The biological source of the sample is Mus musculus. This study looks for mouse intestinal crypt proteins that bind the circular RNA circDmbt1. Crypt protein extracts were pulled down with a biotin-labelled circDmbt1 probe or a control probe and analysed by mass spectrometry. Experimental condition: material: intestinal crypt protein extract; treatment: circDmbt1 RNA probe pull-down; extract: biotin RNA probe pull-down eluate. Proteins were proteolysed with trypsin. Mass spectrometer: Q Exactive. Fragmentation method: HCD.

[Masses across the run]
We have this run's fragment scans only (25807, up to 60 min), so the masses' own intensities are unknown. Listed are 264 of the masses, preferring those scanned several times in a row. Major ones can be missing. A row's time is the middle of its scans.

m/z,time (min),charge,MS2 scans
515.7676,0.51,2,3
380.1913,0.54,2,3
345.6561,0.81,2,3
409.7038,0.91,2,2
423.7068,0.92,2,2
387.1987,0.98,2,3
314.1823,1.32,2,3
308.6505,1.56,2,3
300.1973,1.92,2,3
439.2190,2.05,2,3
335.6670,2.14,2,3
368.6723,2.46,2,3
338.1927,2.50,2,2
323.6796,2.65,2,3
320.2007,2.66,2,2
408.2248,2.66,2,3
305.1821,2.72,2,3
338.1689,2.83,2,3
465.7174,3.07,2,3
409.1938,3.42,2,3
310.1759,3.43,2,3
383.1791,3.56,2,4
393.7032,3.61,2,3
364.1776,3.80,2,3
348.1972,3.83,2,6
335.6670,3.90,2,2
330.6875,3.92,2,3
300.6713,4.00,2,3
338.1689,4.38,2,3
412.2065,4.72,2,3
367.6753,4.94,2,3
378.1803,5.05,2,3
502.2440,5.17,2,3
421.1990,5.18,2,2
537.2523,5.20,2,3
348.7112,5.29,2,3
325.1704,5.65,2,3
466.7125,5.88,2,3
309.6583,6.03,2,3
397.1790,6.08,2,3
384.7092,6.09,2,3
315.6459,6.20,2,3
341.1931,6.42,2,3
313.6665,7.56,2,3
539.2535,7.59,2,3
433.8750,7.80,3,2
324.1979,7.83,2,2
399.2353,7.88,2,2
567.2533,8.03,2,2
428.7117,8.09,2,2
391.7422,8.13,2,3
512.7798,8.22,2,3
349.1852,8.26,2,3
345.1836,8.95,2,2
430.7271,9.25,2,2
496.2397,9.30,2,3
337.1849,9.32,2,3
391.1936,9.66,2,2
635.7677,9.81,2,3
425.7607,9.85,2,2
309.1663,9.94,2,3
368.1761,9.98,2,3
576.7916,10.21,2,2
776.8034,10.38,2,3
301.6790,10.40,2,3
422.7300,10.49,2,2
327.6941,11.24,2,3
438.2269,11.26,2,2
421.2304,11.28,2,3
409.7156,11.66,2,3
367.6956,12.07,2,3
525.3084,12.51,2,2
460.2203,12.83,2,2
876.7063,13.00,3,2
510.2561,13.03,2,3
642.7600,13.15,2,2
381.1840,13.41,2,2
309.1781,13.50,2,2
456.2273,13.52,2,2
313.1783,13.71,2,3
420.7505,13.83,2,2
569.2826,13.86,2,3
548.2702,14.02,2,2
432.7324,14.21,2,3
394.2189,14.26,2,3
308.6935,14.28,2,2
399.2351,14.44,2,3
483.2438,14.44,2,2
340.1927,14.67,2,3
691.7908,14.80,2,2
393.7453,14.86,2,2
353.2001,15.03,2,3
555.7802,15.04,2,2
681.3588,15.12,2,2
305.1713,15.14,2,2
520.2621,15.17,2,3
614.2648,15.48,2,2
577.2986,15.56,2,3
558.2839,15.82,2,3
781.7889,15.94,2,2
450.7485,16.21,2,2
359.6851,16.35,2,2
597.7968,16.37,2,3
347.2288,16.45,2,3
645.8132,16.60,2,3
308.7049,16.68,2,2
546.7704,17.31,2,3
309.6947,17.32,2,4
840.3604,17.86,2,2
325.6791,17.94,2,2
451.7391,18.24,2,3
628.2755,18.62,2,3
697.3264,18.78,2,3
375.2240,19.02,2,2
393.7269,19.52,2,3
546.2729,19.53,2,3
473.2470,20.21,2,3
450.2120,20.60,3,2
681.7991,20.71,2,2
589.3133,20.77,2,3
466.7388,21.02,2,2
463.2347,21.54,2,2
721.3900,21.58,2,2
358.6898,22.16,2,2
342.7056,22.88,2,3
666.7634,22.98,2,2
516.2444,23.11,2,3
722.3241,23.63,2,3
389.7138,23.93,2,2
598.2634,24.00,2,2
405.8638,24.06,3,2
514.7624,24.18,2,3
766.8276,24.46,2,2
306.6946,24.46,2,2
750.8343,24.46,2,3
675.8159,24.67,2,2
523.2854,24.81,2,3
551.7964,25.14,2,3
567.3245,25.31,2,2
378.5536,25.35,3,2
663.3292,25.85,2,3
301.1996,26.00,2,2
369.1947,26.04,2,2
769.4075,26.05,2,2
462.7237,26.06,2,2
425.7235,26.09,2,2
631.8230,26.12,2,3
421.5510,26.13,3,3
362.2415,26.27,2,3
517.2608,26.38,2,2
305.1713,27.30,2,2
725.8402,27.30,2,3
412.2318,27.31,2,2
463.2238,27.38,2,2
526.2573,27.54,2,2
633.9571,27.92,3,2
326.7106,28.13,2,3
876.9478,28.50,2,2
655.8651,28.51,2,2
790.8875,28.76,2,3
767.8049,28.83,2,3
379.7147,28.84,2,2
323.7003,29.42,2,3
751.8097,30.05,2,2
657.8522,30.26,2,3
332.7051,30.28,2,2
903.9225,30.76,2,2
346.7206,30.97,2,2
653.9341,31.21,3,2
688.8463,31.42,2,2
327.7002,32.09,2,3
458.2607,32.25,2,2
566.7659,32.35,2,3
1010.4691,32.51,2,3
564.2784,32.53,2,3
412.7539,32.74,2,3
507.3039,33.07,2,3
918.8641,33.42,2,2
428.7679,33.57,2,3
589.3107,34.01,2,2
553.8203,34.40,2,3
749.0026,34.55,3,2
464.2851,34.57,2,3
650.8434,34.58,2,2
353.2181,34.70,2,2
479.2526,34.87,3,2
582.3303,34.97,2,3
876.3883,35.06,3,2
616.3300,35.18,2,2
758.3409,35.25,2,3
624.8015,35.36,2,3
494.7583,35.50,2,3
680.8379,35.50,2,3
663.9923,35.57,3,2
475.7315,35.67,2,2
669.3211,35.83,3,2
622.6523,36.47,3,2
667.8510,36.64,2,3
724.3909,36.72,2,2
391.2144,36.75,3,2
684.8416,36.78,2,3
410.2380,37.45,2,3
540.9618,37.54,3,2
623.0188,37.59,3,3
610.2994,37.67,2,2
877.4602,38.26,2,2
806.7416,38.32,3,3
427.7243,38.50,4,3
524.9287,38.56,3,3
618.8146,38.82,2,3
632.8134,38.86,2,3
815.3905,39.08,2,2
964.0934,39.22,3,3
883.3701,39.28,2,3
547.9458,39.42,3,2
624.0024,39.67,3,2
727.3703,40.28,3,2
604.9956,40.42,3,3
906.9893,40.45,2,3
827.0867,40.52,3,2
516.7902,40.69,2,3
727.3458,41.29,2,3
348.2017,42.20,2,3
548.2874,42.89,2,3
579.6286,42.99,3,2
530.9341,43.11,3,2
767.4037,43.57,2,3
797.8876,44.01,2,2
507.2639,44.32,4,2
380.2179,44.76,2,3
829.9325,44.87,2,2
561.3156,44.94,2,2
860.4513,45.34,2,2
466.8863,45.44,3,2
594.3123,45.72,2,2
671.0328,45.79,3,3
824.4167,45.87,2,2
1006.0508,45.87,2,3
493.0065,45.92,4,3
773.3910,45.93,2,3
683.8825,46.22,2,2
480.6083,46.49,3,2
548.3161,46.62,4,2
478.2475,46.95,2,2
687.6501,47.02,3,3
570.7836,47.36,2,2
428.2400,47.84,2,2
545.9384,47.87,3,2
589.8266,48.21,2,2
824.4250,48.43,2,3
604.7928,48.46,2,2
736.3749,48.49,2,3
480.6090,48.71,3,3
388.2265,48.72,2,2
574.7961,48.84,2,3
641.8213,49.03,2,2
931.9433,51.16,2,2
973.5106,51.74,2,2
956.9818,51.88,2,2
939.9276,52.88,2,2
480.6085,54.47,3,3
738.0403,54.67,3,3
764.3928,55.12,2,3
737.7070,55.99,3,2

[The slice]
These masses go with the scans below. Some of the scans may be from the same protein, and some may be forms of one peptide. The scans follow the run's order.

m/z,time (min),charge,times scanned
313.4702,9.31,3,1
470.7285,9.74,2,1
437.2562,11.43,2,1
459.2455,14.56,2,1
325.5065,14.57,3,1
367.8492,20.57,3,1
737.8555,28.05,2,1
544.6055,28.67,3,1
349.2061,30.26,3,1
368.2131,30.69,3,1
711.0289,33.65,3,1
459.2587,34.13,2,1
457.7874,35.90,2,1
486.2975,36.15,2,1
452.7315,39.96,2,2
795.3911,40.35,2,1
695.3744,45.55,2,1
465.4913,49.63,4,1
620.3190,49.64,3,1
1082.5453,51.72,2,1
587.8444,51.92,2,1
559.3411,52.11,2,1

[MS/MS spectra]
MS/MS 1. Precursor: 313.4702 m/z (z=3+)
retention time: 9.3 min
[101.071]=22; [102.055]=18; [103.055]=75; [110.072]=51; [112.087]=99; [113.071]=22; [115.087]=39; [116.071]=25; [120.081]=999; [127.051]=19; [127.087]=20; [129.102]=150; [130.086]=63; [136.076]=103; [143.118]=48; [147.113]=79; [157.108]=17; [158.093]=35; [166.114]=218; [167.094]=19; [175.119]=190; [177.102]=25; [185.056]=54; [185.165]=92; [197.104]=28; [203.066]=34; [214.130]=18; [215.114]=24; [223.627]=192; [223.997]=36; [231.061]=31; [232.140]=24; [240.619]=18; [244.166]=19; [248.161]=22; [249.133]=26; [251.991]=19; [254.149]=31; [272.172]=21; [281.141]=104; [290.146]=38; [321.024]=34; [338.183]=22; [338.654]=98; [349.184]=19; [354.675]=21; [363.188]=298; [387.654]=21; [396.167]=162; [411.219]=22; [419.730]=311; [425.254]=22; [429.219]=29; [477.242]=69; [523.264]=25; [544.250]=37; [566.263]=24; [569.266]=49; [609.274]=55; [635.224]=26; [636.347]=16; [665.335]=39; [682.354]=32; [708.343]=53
Peptide call: FDDDDRR
Chance of being right: 0.99
Not ruled out: none close
Source protein: Lupus La protein homolog (Ssb, P32067)
Assigned peaks: 120.081 -> immonium F, 166.114 -> y2++, 223.627 -> y3++, 175.119 -> y1, 396.167 -> y6++, 281.141 -> y4++, 112.087 -> immonium R-NH3, 338.654 -> y5++, 544.250 -> y4-NH3, 158.093 -> y1-NH3, 203.066 -> DD-CO internal, 231.061 -> DD internal, 429.219 -> y3-NH3, 215.114 -> y3-NH3++, 387.654 -> y6-NH3++, 157.108 -> y1-H2O

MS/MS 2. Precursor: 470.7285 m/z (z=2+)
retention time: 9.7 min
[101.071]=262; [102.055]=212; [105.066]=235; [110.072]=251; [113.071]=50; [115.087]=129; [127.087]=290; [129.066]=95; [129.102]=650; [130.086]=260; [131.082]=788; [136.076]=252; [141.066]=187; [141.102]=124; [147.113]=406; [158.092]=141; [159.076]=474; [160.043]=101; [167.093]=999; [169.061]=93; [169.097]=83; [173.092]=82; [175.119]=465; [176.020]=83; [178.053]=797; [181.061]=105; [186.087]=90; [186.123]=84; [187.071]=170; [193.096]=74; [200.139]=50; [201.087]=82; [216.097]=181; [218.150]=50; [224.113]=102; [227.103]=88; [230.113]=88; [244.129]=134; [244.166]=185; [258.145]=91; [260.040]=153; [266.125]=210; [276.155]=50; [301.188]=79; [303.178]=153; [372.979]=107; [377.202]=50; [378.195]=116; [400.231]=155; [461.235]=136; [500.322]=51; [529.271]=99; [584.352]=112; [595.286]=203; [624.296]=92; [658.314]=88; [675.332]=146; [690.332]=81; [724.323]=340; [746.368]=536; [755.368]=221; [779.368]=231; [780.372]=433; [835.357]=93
Peptide call: GQPEEPAGR
Chance of being right: 0.90
Not ruled out: none close
Source protein: Zinc finger CCCH domain-containing protein 11A (Zc3h11a, Q6NZF1)
Assigned peaks: 175.119 -> y1, 101.071 -> immonium Q, 755.368 -> y7, 102.055 -> immonium E, 400.231 -> y4, 303.178 -> y3, 158.092 -> a2, 529.271 -> y5, 169.061 -> b2-NH3, 186.087 -> b2, 658.314 -> y6

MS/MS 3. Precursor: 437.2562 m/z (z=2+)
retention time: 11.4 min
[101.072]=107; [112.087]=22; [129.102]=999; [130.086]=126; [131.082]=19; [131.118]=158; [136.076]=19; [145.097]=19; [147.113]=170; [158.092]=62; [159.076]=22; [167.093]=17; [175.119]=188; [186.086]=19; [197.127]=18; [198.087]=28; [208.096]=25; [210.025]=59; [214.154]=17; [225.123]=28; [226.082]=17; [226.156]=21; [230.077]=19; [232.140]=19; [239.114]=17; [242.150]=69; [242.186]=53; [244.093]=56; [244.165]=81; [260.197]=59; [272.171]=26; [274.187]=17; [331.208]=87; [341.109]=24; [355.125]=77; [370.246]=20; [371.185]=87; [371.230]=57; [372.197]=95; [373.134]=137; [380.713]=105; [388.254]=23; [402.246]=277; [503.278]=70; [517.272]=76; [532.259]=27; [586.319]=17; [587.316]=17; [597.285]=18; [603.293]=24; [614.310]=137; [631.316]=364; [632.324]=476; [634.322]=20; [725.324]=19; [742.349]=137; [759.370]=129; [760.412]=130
Peptide call: LKEDQIK
Chance of being right: 0.99
Not ruled out: none close
Source protein: Hexokinase HKDC1 (Hkdc1, Q91W97)
Assigned peaks: 129.102 -> y1-H2O, 632.324 -> y5, 147.113 -> y1, 614.310 -> b5, 373.134 -> EDQ internal, 760.412 -> y6, 130.086 -> y1-NH3, 101.072 -> immonium Q, 380.713 -> y6++, 372.197 -> y6-NH3++, 355.125 -> EDQ-H2O internal, 503.278 -> y4, 260.197 -> y2, 371.230 -> b3, 242.186 -> b2, 388.254 -> y3, 370.246 -> y3-H2O, 597.285 -> b5-NH3, 586.319 -> a5
Apparently also in the isolation window: IQNDAGVR (2+, m/z 436.73): 175.119 -> y1, 242.150 -> b2, 274.187 -> y2, 331.208 -> y3, 402.246 -> y4, 517.272 -> y5, 631.316 -> y6, 759.370 -> y7

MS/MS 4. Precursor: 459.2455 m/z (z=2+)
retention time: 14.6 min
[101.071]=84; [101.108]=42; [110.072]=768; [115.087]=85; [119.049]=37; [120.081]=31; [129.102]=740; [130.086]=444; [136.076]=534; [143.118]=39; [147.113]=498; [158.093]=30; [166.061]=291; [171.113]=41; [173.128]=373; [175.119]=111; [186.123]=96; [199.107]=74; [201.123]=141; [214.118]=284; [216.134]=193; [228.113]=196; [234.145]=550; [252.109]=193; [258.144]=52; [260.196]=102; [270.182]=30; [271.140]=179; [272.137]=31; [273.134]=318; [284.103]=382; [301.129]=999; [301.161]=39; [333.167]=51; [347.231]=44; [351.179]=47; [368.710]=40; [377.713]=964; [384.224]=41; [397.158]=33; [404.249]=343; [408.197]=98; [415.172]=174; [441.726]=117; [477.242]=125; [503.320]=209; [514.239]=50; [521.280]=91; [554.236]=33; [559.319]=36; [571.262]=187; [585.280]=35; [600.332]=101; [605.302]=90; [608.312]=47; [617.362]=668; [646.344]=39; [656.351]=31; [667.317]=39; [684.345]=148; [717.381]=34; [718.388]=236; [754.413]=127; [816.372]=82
Peptide call: YHNVGLSK
Chance of being right: 0.99
Not ruled out: none close
Source protein: Heterogeneous nuclear ribonucleoprotein D0 (Hnrnpd, Q60668)
Assigned peaks: 301.129 -> b2, 377.713 -> y7++, 110.072 -> immonium H, 129.102 -> y1-H2O, 617.362 -> y6, 234.145 -> y2, 136.076 -> immonium Y, 147.113 -> y1, 130.086 -> y1-NH3, 173.128 -> LS-CO internal, 404.249 -> y4, 273.134 -> a2, 214.118 -> NV internal, 503.320 -> y5, 252.109 -> HN internal, 216.134 -> y2-H2O, 571.262 -> b5, 271.140 -> NVG internal, 415.172 -> b3, 684.345 -> b6, 201.123 -> LS internal, 754.413 -> y7, 600.332 -> y6-NH3, 408.197 -> HNVG internal, 186.123 -> NV-CO internal, 258.144 -> GLS internal, 514.239 -> b4, 351.179 -> HNV internal, 347.231 -> y3, 101.108 -> immonium K, 384.224 -> NVGL internal, 171.113 -> GL internal, 368.710 -> y7-H2O++, 143.118 -> GL-CO internal, 667.317 -> b6-NH3, 554.236 -> b5-NH3, 397.158 -> b3-H2O, 656.351 -> a6, 270.182 -> VGL internal

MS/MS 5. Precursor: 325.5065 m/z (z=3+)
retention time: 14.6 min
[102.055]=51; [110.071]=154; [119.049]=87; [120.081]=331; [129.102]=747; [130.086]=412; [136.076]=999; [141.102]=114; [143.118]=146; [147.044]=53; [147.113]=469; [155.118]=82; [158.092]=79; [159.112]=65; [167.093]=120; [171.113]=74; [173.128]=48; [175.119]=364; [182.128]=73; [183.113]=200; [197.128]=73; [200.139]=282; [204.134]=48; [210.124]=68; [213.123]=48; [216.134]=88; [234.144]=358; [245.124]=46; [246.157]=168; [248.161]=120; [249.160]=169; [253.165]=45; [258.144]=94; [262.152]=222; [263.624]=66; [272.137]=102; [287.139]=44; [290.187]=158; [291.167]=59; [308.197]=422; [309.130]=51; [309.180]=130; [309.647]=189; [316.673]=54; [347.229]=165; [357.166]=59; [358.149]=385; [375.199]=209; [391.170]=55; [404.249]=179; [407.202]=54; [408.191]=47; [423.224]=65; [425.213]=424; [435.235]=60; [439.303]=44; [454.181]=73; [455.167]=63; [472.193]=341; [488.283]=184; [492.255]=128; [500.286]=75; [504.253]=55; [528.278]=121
Peptide call: [Carbamidomethyl]-YHNVGLSK
Chance of being right: 0.50
Not ruled out: YH[Carbamidomethyl]NVGLSK [0.25]
Source protein: Heterogeneous nuclear ribonucleoprotein D0 (Hnrnpd, Q60668), if the peptide is right
Assigned peaks, assuming the first: 136.076 -> immonium Y, 129.102 -> y1-H2O, 147.113 -> y1, 130.086 -> y1-NH3, 358.149 -> b2, 234.144 -> y2, 472.193 -> b3, 404.249 -> y4, 347.229 -> y3, 110.071 -> immonium H, 258.144 -> GLS internal, 216.134 -> y2-H2O, 454.181 -> b3-H2O, 455.167 -> b3-NH3

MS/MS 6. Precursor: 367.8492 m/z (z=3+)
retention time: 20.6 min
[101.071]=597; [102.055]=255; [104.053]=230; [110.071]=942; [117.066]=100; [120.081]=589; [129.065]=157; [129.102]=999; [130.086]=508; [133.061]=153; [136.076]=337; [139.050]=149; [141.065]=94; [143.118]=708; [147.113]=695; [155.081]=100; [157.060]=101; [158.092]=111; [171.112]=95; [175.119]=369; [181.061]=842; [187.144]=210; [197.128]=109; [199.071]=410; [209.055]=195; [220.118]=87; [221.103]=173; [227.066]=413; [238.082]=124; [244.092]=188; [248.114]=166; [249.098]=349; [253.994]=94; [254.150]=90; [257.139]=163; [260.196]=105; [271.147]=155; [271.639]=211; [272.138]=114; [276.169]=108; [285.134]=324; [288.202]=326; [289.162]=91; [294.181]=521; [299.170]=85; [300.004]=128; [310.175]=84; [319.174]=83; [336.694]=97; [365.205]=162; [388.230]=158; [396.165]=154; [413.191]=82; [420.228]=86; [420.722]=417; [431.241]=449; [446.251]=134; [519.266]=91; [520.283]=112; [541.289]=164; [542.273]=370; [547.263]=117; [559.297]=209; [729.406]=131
Peptide call: EDQGLQHFK
Chance of being right: 0.99
Not ruled out: none close
Source protein: Hexokinase HKDC1 (Hkdc1, Q91W97)
Assigned peaks: 129.102 -> y1-H2O, 110.071 -> immonium H, 147.113 -> y1, 101.071 -> immonium Q, 120.081 -> immonium F, 294.181 -> y2, 130.086 -> y1-NH3, 431.241 -> y3, 420.722 -> y7-NH3++, 227.066 -> b2-H2O, 542.273 -> y4-NH3, 102.055 -> a1, 271.639 -> y4-NH3++, 559.297 -> y4, 541.289 -> y4-H2O, 365.205 -> y6++, 396.165 -> b7-NH3++, 729.406 -> y6, 276.169 -> y2-H2O, 336.694 -> y5++, 299.170 -> QGL internal, 413.191 -> QHF internal

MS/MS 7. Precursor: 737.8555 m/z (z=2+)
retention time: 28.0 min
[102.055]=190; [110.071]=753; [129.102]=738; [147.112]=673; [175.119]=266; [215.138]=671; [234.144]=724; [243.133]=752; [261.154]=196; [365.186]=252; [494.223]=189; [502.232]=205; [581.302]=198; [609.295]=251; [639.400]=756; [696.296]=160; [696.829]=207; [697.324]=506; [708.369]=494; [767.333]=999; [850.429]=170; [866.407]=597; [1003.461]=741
Peptide call: IETQHVAAMEMSK
Chance of being right: 0.99
Not ruled out: none close
Source protein: Hexokinase HKDC1 (Hkdc1, Q91W97)
Assigned peaks: 767.333 -> y7, 110.071 -> immonium H, 243.133 -> b2, 1003.461 -> y9, 129.102 -> y1-H2O, 234.144 -> y2, 147.112 -> y1, 215.138 -> a2, 866.407 -> y8, 708.369 -> b6, 365.186 -> y3, 609.295 -> b5, 502.232 -> y9++, 581.302 -> a5, 102.055 -> immonium E, 494.223 -> y4, 850.429 -> b8, 696.296 -> y6

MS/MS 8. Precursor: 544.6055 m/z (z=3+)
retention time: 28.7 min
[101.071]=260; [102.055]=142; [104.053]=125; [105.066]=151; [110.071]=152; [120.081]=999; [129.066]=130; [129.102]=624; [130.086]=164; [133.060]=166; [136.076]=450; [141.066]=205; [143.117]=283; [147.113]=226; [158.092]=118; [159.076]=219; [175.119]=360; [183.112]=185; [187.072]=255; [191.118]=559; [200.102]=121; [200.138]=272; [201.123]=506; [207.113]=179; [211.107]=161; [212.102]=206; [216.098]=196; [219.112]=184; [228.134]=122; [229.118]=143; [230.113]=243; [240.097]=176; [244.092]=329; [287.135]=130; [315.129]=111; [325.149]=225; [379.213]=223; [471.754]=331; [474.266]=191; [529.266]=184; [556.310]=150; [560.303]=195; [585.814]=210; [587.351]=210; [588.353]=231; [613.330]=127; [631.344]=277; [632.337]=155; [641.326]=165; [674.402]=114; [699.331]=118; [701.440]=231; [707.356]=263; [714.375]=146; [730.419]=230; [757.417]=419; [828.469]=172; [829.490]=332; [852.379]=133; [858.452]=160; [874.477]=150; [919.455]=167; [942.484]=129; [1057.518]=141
Peptide call: unknown

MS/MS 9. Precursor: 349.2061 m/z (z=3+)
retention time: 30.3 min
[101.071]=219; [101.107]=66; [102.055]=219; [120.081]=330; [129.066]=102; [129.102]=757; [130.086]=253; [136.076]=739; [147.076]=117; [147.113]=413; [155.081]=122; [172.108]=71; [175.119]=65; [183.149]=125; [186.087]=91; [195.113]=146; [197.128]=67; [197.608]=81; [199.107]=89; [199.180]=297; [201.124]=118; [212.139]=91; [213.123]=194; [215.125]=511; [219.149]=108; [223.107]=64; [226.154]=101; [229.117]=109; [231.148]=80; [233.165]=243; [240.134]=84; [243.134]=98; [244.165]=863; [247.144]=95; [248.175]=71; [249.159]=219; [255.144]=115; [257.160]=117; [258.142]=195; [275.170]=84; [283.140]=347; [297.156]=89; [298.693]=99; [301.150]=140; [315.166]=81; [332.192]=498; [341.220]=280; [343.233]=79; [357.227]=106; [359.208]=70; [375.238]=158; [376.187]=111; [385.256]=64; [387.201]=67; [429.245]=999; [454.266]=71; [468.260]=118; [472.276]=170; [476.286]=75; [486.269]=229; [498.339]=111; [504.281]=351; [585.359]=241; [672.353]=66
Peptide call: KFVEIPGQK
Chance of being right: 0.99
Not ruled out: none close
Source protein: Lupus La protein homolog (Ssb, P32067)
Assigned peaks: 429.245 -> y4, 129.102 -> y1-H2O, 215.125 -> y4++, 332.192 -> y3, 147.113 -> y1, 504.281 -> b4, 283.140 -> PGQ internal, 120.081 -> immonium F, 130.086 -> y1-NH3, 486.269 -> b4-H2O, 101.071 -> immonium Q, 102.055 -> immonium E, 258.142 -> y2-NH3, 375.238 -> b3, 257.160 -> y2-H2O, 376.187 -> FVE internal, 357.227 -> b3-H2O, 275.170 -> y2, 315.166 -> y3-NH3, 476.286 -> a4, 248.175 -> a2, 101.107 -> a1

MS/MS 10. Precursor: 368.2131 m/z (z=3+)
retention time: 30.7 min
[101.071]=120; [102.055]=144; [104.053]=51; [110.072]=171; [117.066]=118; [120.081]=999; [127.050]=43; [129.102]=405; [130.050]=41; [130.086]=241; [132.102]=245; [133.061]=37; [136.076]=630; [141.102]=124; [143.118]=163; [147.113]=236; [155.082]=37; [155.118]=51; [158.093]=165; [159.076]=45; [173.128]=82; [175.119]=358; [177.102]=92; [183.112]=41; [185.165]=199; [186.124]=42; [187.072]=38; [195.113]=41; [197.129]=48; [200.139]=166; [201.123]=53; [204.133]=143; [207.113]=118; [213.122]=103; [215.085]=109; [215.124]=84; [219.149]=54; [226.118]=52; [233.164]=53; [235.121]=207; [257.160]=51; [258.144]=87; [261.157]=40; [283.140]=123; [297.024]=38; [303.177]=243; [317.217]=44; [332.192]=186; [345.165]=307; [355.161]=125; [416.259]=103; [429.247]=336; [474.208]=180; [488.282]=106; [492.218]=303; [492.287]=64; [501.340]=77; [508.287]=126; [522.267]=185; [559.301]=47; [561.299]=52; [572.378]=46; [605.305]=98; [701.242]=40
Peptide call: [Carbamidomethyl]-KFVEIPGQK
Chance of being right: 0.35
Not ruled out: K[Carbamidomethyl]FVEIPGQK [0.25]; KFVE[Carbamidomethyl]IPGQK [0.15]
Source protein: Lupus La protein homolog (Ssb, P32067), if the peptide is right
Assigned peaks, assuming the first: 120.081 -> immonium F, 129.102 -> y1-H2O, 429.247 -> y4, 130.086 -> y1-NH3, 147.113 -> y1, 332.192 -> y3, 158.093 -> b2-H2O++, 102.055 -> immonium E, 283.140 -> PGQ internal, 101.071 -> immonium Q, 258.144 -> y2-NH3, 215.124 -> y4++, 561.299 -> b4, 257.160 -> y2-H2O, 186.124 -> b1

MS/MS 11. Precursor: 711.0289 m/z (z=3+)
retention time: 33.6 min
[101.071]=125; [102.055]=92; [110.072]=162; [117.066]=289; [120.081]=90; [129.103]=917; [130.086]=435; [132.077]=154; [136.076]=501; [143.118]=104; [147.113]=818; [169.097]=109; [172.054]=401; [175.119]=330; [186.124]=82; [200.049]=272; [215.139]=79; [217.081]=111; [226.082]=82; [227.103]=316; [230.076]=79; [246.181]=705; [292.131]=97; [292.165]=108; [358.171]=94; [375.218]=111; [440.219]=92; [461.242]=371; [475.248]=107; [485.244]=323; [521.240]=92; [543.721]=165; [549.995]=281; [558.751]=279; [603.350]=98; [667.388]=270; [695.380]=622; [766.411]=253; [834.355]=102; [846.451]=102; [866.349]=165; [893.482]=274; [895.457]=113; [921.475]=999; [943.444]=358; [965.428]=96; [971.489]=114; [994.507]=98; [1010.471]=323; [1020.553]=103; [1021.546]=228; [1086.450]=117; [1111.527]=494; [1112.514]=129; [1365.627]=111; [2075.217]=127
Peptide call: [Carbamidomethyl]-SPSRPLPEVTDEYKNDVK
Chance of being right: 0.70
Not ruled out: none close
Source protein: Lupus La protein homolog (Ssb, P32067), if the peptide is right
Assigned peaks: 921.475 -> b8, 129.103 -> y1-H2O, 147.113 -> y1, 246.181 -> y2, 695.380 -> b6, 136.076 -> immonium Y, 1111.527 -> y9, 130.086 -> y1-NH3, 461.242 -> b8++, 943.444 -> b16++, 1010.471 -> y8, 485.244 -> b4, 227.103 -> PE internal, 117.066 -> a1, 893.482 -> a8, 667.388 -> a6, 766.411 -> y6, 895.457 -> y7, 217.081 -> TD internal, 292.165 -> YK internal, 475.248 -> y4, 1020.553 -> b9, 603.350 -> y5, 358.171 -> KND internal, 102.055 -> immonium E, 230.076 -> ND internal

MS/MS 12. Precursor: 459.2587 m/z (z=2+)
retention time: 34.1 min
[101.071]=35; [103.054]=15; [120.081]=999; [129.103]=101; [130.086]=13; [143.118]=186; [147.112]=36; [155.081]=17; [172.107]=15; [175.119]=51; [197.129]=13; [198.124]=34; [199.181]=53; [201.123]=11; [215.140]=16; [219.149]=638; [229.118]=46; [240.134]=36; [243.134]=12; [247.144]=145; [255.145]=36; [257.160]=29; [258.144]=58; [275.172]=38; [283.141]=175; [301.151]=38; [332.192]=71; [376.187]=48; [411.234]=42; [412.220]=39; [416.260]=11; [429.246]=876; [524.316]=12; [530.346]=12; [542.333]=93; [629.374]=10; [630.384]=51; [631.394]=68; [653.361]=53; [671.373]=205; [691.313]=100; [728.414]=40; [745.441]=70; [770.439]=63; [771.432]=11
Against scan 9, the neutral mass is about 128.09 Da lighter. Recurring here: scan 9's y1, y2, y3 and y4. Shifted by that mass: that scan's b3 to 247.144 (b2 here), b4 to 376.187 (b3 here).
Peptide call: FVEIPGQK
Chance of being right: 0.99
Not ruled out: none close
Source protein: Lupus La protein homolog (Ssb, P32067)
Assigned peaks: 120.081 -> immonium F, 429.246 -> y4, 219.149 -> a2, 671.373 -> y6, 283.141 -> PGQ internal, 247.144 -> b2, 129.103 -> y1-H2O, 542.333 -> y5, 332.192 -> y3, 770.439 -> y7, 258.144 -> y2-NH3, 653.361 -> y6-H2O, 376.187 -> b3, 229.118 -> VE internal, 411.234 -> y4-H2O, 412.220 -> y4-NH3, 275.172 -> y2, 147.112 -> y1, 101.071 -> immonium Q, 257.160 -> y2-H2O, 155.081 -> PG internal, 215.140 -> EI-CO internal, 130.086 -> y1-NH3, 243.134 -> EI internal, 201.123 -> VE-CO internal

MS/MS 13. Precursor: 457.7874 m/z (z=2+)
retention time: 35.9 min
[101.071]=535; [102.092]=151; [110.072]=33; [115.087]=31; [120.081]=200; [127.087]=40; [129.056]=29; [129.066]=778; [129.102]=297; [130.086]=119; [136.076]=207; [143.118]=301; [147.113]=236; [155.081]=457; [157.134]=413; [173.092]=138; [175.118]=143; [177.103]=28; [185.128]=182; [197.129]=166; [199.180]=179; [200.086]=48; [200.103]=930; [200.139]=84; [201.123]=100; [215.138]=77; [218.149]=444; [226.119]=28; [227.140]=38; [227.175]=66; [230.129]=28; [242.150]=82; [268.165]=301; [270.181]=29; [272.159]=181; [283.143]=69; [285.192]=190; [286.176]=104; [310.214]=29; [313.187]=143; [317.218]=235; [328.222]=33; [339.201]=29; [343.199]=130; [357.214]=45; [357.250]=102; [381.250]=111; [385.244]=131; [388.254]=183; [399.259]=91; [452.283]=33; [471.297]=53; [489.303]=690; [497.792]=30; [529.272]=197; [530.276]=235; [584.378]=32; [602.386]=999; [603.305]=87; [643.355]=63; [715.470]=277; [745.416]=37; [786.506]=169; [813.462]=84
Peptide call: GAALITAVAK
Chance of being right: 0.99
Not ruled out: none close
Source protein: Hexokinase HKDC1 (Hkdc1, Q91W97)
Assigned peaks: 602.386 -> y6, 200.103 -> b3, 129.066 -> b2, 489.303 -> y5, 101.071 -> a2, 155.081 -> TA-H2O internal, 218.149 -> y2, 157.134 -> AL-CO internal, 268.165 -> ITA-H2O internal, 129.102 -> y1-H2O, 715.470 -> y7, 147.113 -> y1, 317.218 -> y3, 285.192 -> a4, 388.254 -> y4, 185.128 -> AL internal, 272.159 -> TAV internal, 199.180 -> LI-CO internal, 786.506 -> y8, 197.129 -> IT-H2O internal, 313.187 -> b4, 173.092 -> TA internal, 385.244 -> y8-NH3++, 343.199 -> TAVA internal, 130.086 -> y1-NH3, 286.176 -> ITA internal, 201.123 -> y2-NH3, 399.259 -> ALIT internal, 200.139 -> y2-H2O, 242.150 -> AVA internal, 215.138 -> IT internal, 227.175 -> LI internal, 328.222 -> LIT internal, 584.378 -> y6-H2O, 310.214 -> LIT-H2O internal

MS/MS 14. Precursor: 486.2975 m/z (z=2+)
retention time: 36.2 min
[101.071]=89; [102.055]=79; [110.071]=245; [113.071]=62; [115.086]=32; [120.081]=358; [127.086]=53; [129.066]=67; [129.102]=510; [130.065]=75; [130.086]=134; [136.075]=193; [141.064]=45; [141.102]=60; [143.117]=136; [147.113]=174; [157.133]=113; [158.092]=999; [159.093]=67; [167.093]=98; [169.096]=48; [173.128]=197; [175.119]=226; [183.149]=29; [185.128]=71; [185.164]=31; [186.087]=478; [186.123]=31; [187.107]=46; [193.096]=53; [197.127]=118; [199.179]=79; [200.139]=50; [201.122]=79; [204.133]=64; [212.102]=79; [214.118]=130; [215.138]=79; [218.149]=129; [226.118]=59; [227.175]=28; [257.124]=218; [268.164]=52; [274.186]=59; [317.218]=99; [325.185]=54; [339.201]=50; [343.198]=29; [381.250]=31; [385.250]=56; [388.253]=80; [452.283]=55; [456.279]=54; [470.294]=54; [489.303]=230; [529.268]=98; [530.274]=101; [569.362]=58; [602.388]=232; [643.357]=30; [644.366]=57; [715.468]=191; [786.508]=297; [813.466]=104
Relative to scan 13, this peptide measures about 57.02 Da heavier. Recurring here: scan 13's y1, y2, y3, y4, y5, y6, y7 and y8. Shifted by that mass: scan 13's b2 to 186.087, b3 to 257.124.
Peptide call: [Carbamidomethyl]-GAALITAVAK
Chance of being right: 0.70
Not ruled out: none close
Source protein: Hexokinase HKDC1 (Hkdc1, Q91W97), if the peptide is right
Assigned peaks: 158.092 -> a2, 129.102 -> y1-H2O, 186.087 -> b2, 786.508 -> y8, 602.388 -> y6, 489.303 -> y5, 257.124 -> b3, 715.468 -> y7, 147.113 -> y1, 130.086 -> y1-NH3, 218.149 -> y2, 197.127 -> IT-H2O internal, 157.133 -> AL-CO internal, 317.218 -> y3, 388.253 -> y4, 215.138 -> IT internal, 201.122 -> y2-NH3, 199.179 -> LI-CO internal, 185.128 -> AL internal, 200.139 -> y2-H2O, 343.198 -> TAVA internal, 227.175 -> LI internal

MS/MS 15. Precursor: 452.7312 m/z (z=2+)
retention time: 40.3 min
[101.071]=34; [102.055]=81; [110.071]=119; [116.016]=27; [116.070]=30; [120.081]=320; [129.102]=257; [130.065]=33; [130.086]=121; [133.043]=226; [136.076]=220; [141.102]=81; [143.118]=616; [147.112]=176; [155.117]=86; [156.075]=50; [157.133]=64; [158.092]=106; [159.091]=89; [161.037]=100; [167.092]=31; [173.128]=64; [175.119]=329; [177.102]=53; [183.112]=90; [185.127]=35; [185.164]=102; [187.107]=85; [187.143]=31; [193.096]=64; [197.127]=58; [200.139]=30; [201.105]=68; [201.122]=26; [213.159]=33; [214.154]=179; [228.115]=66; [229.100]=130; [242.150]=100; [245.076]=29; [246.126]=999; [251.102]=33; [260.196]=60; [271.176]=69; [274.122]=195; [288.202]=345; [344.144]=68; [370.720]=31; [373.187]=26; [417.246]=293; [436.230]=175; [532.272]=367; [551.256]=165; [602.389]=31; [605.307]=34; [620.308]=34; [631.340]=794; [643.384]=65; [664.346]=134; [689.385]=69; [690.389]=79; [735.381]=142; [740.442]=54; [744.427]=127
Peptide call: C[Carbamidomethyl]LVDELR
Chance of being right: 0.99
Not ruled out: none close
Source protein: unspecific monooxygenase (Cyp2c65, Q148B1)
Assigned peaks: 246.126 -> a2, 631.340 -> y5, 532.272 -> y4, 288.202 -> y2, 175.119 -> y1, 417.246 -> y3, 133.043 -> a1, 274.122 -> b2, 744.427 -> y6, 158.092 -> y1-NH3, 185.164 -> LV-CO internal, 102.055 -> immonium E, 271.176 -> y2-NH3, 344.144 -> VDE internal, 213.159 -> LV internal, 245.076 -> DE internal, 373.187 -> b3

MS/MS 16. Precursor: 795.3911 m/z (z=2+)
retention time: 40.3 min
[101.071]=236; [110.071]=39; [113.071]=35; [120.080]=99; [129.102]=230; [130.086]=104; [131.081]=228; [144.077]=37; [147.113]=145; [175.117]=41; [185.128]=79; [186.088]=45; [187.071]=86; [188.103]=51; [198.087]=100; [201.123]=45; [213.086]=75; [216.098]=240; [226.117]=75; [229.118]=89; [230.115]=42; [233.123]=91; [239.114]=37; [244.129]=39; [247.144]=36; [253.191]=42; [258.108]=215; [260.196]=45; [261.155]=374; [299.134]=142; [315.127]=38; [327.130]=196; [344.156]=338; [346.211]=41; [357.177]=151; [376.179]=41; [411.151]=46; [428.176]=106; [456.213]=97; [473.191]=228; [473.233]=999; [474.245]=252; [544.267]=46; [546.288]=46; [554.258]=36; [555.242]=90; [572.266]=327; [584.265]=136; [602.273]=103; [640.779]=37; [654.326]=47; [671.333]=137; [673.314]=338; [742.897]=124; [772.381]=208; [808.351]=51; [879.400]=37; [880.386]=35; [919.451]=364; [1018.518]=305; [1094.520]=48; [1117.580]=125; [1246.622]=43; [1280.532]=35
Peptide call: [Carbamidomethyl]-TGQEVVFVAEPDNK
Chance of being right: 0.70
Not ruled out: none close
Source protein: Dolichyl-diphosphooligosaccharide--protein glycosyltransferase subunit 2 (Rpn2, Q9DBG6), if the peptide is right
Assigned peaks: 473.233 -> y4, 261.155 -> y2, 919.451 -> y8, 344.156 -> b3, 673.314 -> y6, 572.266 -> b5, 1018.518 -> y9, 216.098 -> b2, 101.071 -> immonium Q, 129.102 -> y1-H2O, 473.191 -> b4, 131.081 -> a1, 258.108 -> QE internal, 772.381 -> y7, 327.130 -> b3-NH3, 357.177 -> QEV internal, 147.113 -> y1, 671.333 -> b6, 584.265 -> y5-H2O, 1117.580 -> y10, 130.086 -> y1-NH3, 602.273 -> y5, 198.087 -> b2-H2O, 120.080 -> immonium F, 456.213 -> y4-NH3, 555.242 -> b5-NH3, 229.118 -> EV internal, 213.086 -> PD internal, 188.103 -> a2, 544.267 -> a5, 186.088 -> GQ internal, 201.123 -> EV-CO internal, 1246.622 -> y11, 230.115 -> QE-CO internal, 346.211 -> VVF internal, 376.179 -> y3, 244.129 -> y2-NH3, 315.127 -> GQE internal, 554.258 -> b5-H2O, 247.144 -> VF internal

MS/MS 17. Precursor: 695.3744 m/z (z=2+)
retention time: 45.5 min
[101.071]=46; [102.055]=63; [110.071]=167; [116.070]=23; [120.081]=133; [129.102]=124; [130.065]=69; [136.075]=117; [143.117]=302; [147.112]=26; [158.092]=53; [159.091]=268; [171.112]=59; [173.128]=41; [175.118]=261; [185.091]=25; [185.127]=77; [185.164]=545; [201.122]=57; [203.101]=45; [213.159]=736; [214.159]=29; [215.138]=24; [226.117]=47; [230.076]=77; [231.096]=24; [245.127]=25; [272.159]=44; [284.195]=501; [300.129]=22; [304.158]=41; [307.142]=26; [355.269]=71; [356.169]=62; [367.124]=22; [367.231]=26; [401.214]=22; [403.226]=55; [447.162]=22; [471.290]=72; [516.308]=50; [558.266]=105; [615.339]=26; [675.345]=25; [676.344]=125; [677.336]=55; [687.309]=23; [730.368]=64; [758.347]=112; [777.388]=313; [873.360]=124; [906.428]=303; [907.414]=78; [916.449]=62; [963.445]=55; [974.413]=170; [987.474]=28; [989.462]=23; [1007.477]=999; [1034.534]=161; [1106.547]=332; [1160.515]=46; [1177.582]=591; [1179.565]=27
Peptide call: VLAVTETC[Carbamidomethyl]LVER
Chance of being right: 0.99
Not ruled out: none close
Source protein: DnaJ heat shock protein family (Hsp40) member C13 (Dnajc13, D4AFX7)
Assigned peaks: 1007.477 -> y8, 213.159 -> b2, 1177.582 -> y10, 185.164 -> a2, 284.195 -> b3, 1106.547 -> y9, 777.388 -> y6, 906.428 -> y7, 143.117 -> AV-CO internal, 175.118 -> y1, 676.344 -> y5, 185.127 -> LA internal, 102.055 -> immonium E, 171.112 -> AV internal, 201.122 -> VT internal, 403.226 -> y3, 158.092 -> y1-NH3, 516.308 -> y4, 203.101 -> TE-CO internal, 272.159 -> AVT internal, 304.158 -> y2, 173.128 -> VT-CO internal, 231.096 -> TE internal, 989.462 -> y8-H2O

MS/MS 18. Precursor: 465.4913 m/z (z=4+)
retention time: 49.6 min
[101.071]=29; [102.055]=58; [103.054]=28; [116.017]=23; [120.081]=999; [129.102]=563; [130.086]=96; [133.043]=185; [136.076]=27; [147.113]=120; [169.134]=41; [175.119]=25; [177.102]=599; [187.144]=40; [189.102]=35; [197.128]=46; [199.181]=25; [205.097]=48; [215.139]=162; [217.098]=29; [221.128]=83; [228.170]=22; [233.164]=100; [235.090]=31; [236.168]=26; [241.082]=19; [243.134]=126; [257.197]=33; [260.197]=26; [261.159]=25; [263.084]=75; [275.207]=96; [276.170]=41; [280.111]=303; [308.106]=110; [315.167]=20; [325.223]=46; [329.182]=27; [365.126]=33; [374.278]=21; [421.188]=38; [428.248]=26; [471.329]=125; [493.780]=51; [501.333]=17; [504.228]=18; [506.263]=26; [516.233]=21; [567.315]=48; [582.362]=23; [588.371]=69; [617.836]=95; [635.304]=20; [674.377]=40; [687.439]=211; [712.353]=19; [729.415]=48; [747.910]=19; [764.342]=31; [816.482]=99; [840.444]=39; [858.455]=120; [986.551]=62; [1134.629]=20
Peptide call: GFC[Carbamidomethyl]FITFKEEEPVKK
Chance of being right: 0.99
Not ruled out: none close
Source protein: Heterogeneous nuclear ribonucleoprotein D0 (Hnrnpd, Q60668)
Assigned peaks: 120.081 -> immonium F, 177.102 -> a2, 129.102 -> y1-H2O, 280.111 -> FC[Carbamidomethyl]-CO internal, 133.043 -> immonium C(cam), 215.139 -> IT internal, 471.329 -> y4, 858.455 -> y7, 147.113 -> y1, 308.106 -> FC[Carbamidomethyl] internal, 233.164 -> FI-CO internal, 130.086 -> y1-NH3, 275.207 -> y2, 617.836 -> y10++, 986.551 -> y8, 102.055 -> immonium E, 493.780 -> y8++, 567.315 -> y9++, 729.415 -> y6, 205.097 -> b2, 325.223 -> PVK internal, 197.128 -> PV internal, 169.134 -> PV-CO internal, 276.170 -> FK internal, 187.144 -> IT-CO internal, 674.377 -> y11++, 840.444 -> y7-H2O, 421.188 -> C[Carbamidomethyl]FI internal, 365.126 -> b3, 257.197 -> y2-H2O, 236.168 -> y4++, 506.263 -> TFKE internal, 261.159 -> FI internal, 582.362 -> y5-H2O, 228.170 -> VK internal, 516.233 -> KEEE internal, 374.278 -> y3, 747.910 -> y12++

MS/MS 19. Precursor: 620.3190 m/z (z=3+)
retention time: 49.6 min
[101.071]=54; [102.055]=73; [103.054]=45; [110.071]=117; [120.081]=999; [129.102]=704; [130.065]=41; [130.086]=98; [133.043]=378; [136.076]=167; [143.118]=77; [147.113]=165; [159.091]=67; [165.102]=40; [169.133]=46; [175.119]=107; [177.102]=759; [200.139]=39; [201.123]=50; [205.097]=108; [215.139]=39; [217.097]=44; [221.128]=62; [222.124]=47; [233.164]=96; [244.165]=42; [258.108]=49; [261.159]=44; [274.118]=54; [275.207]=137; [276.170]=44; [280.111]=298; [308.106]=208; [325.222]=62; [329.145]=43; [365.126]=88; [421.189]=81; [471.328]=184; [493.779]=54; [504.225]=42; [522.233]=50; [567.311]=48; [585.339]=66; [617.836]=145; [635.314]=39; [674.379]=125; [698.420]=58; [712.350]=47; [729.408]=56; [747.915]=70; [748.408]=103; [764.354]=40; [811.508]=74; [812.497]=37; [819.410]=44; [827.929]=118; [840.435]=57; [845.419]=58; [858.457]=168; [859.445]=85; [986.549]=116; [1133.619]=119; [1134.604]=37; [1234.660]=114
Same neutral mass as scan 18, in a different charge state and at about the same time. Shared peaks include scan 18's y6, y7, y8, y8++, y9++, y10++, y11++ and y12++.
Peptide call: GFC[Carbamidomethyl]FITFKEEEPVKK
Chance of being right: 0.99
Not ruled out: none close
Source protein: Heterogeneous nuclear ribonucleoprotein D0 (Hnrnpd, Q60668)
Assigned peaks: 120.081 -> immonium F, 177.102 -> a2, 129.102 -> y1-H2O, 133.043 -> immonium C(cam), 280.111 -> FC[Carbamidomethyl]-CO internal, 308.106 -> FC[Carbamidomethyl] internal, 471.328 -> y4, 858.457 -> y7, 147.113 -> y1, 617.836 -> y10++, 275.207 -> y2, 674.379 -> y11++, 1133.619 -> y9, 827.929 -> y13++, 986.549 -> y8, 1234.660 -> y10, 205.097 -> b2, 130.086 -> y1-NH3, 233.164 -> FI-CO internal, 365.126 -> b3, 421.189 -> C[Carbamidomethyl]FI internal, 102.055 -> immonium E, 747.915 -> y12++, 325.222 -> PVK internal, 729.408 -> y6, 493.779 -> y8++, 522.233 -> C[Carbamidomethyl]FIT internal, 567.311 -> y9++, 819.410 -> y13-NH3++, 276.170 -> FK internal, 261.159 -> FI internal, 215.139 -> IT internal

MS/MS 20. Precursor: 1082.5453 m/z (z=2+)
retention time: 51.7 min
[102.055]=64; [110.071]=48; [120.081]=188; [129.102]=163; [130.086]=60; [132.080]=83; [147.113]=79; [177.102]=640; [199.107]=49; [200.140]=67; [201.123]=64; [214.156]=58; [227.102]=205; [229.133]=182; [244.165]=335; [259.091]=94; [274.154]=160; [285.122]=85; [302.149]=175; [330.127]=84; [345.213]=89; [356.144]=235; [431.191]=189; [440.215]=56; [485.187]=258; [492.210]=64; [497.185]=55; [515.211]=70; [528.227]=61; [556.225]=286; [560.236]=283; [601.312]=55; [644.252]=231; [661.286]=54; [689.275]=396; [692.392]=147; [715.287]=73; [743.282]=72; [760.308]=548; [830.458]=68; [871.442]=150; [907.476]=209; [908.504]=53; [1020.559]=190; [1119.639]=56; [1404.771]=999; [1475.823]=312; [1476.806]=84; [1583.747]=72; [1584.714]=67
Peptide call: [Carbamidomethyl]-FPEEEAPSTVLSQSLFTPK
Chance of being right: 0.70
Not ruled out: none close
Source protein: Dolichyl-diphosphooligosaccharide--protein glycosyltransferase subunit 2 (Rpn2, Q9DBG6), if the peptide is right
Assigned peaks: 1404.771 -> y13, 177.102 -> a1, 760.308 -> b6, 689.275 -> b5, 244.165 -> y2, 1475.823 -> y14, 556.225 -> PEEEA internal, 560.236 -> b4, 485.187 -> PEEE internal, 356.144 -> PEE internal, 907.476 -> y8, 227.102 -> PE internal, 1020.559 -> y9, 431.191 -> b3, 120.081 -> immonium F, 302.149 -> b2, 129.102 -> y1-H2O, 274.154 -> a2, 692.392 -> y6, 259.091 -> EE internal, 345.213 -> y3, 330.127 -> EEA internal, 147.113 -> y1, 102.055 -> immonium E, 201.123 -> TV internal, 130.086 -> y1-NH3, 1119.639 -> y10, 199.107 -> TP internal

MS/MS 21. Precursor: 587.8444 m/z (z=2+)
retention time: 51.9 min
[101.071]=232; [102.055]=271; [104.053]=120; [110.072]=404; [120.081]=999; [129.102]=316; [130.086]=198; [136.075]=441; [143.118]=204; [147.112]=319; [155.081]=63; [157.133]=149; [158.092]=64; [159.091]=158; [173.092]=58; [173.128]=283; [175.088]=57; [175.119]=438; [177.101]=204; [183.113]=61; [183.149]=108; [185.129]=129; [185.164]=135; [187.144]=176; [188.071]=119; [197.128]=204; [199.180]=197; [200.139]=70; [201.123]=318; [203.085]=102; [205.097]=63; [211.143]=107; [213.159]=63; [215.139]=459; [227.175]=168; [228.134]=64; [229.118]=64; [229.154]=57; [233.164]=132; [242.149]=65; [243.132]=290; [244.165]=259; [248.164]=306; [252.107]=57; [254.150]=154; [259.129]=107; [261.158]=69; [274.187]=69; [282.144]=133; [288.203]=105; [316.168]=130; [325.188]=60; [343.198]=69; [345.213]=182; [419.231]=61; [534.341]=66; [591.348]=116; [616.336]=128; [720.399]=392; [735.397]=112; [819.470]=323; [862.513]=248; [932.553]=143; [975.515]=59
Peptide call: ELIVGEIFVR
Chance of being right: 0.85
Not ruled out: none close
Source protein: DnaJ heat shock protein family (Hsp40) member C13 (Dnajc13, D4AFX7)
Assigned peaks: 120.081 -> immonium F, 215.139 -> a2, 175.119 -> y1, 720.399 -> y6, 819.470 -> y7, 243.132 -> b2, 102.055 -> a1, 932.553 -> y8, 274.187 -> y2, 534.341 -> y4, 158.092 -> y1-NH3

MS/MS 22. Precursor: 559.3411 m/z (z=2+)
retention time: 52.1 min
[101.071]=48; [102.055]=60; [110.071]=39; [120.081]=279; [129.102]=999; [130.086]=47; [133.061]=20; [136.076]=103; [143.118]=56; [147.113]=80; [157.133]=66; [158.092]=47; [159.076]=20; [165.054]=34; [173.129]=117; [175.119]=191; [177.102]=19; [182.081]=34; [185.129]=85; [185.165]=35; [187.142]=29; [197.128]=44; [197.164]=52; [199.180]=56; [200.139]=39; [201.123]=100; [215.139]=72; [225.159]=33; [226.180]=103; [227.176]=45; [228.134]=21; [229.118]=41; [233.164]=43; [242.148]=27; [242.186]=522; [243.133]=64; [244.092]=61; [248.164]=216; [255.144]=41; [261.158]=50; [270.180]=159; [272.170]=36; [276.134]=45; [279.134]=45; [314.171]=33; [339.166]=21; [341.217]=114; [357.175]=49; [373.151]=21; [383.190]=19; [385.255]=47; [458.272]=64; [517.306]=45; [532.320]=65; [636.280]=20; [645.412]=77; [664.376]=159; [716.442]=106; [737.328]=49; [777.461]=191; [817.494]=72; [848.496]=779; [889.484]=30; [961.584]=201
Peptide call: [Carbamidomethyl]-VLALFQLTR
Chance of being right: 0.80
Not ruled out: none close
Source protein: Hexokinase HKDC1 (Hkdc1, Q91W97), if the peptide is right
Assigned peaks: 129.102 -> a1, 848.496 -> y7, 242.186 -> a2, 120.081 -> immonium F, 961.584 -> y8, 777.461 -> y6, 175.119 -> y1, 664.376 -> y5, 270.180 -> b2, 341.217 -> b3, 185.129 -> LA internal, 215.139 -> LT internal, 157.133 -> LA-CO internal, 261.158 -> LF internal, 101.071 -> immonium Q, 158.092 -> y1-NH3, 276.134 -> FQ internal, 517.306 -> y4, 197.128 -> LT-H2O internal, 233.164 -> LF-CO internal, 187.142 -> LT-CO internal, 242.148 -> QL internal

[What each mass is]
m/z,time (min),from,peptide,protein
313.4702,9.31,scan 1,FDDDDRR,Ssb
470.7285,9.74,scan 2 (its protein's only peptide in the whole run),GQPEEPAGR,Zc3h11a (rests on one peptide)
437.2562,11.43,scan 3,LKEDQIK,Hkdc1
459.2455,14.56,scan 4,YHNVGLSK,Hnrnpd
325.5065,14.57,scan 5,[Carbamidomethyl]-YHNVGLSK (only a guess),"Hnrnpd, if the peptide is right"
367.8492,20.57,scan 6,EDQGLQHFK,Hkdc1
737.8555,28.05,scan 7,IETQHVAAMEMSK,Hkdc1
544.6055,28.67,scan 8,not assigned,-
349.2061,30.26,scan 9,KFVEIPGQK,Ssb
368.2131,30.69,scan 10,[Carbamidomethyl]-KFVEIPGQK (only a guess),"Ssb, if the peptide is right"
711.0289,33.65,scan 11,[Carbamidomethyl]-SPSRPLPEVTDEYKNDVK (uncertain),"Ssb, if the peptide is right"
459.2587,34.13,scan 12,FVEIPGQK,Ssb
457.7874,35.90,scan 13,GAALITAVAK,Hkdc1
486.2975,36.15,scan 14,[Carbamidomethyl]-GAALITAVAK (uncertain),"Hkdc1, if the peptide is right"
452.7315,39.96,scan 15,C[Carbamidomethyl]LVDELR,Cyp2c65
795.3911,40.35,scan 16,[Carbamidomethyl]-TGQEVVFVAEPDNK (uncertain),"Rpn2, if the peptide is right"
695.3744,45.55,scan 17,VLAVTETC[Carbamidomethyl]LVER,Dnajc13
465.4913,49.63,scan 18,GFC[Carbamidomethyl]FITFKEEEPVKK,Hnrnpd
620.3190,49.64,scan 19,GFC[Carbamidomethyl]FITFKEEEPVKK,Hnrnpd
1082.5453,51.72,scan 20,[Carbamidomethyl]-FPEEEAPSTVLSQSLFTPK (uncertain),"Rpn2, if the peptide is right"
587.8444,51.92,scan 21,ELIVGEIFVR,Dnajc13
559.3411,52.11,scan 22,[Carbamidomethyl]-VLALFQLTR (uncertain),"Hkdc1, if the peptide is right"

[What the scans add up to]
- Scans 1, 9 and 12: 3 peptides of Lupus La protein homolog (Ssb, P32067). These scans cover residues 166-174 and 379-385 of its 415 residues. Scans 10 and 11 may belong here too.
- Scans 3, 6, 7 and 13: 4 peptides of Hexokinase HKDC1 (Hkdc1, Q91W97). These scans cover residues 14-20, 334-346, 844-852 and 897-906 of its 915 residues. Scans 14 and 22 may belong here too.
- Scans 4, 18 and 19: 2 peptides of Heterogeneous nuclear ribonucleoprotein D0 (Hnrnpd, Q60668). These scans cover residues 224-238 and 244-251 of its 355 residues. Scan 5 may belong here too.
- Scans 17 and 21: 2 peptides of DnaJ heat shock protein family (Hsp40) member C13 (Dnajc13, D4AFX7). These scans cover residues 254-265 and 1690-1699 of its 2248 residues.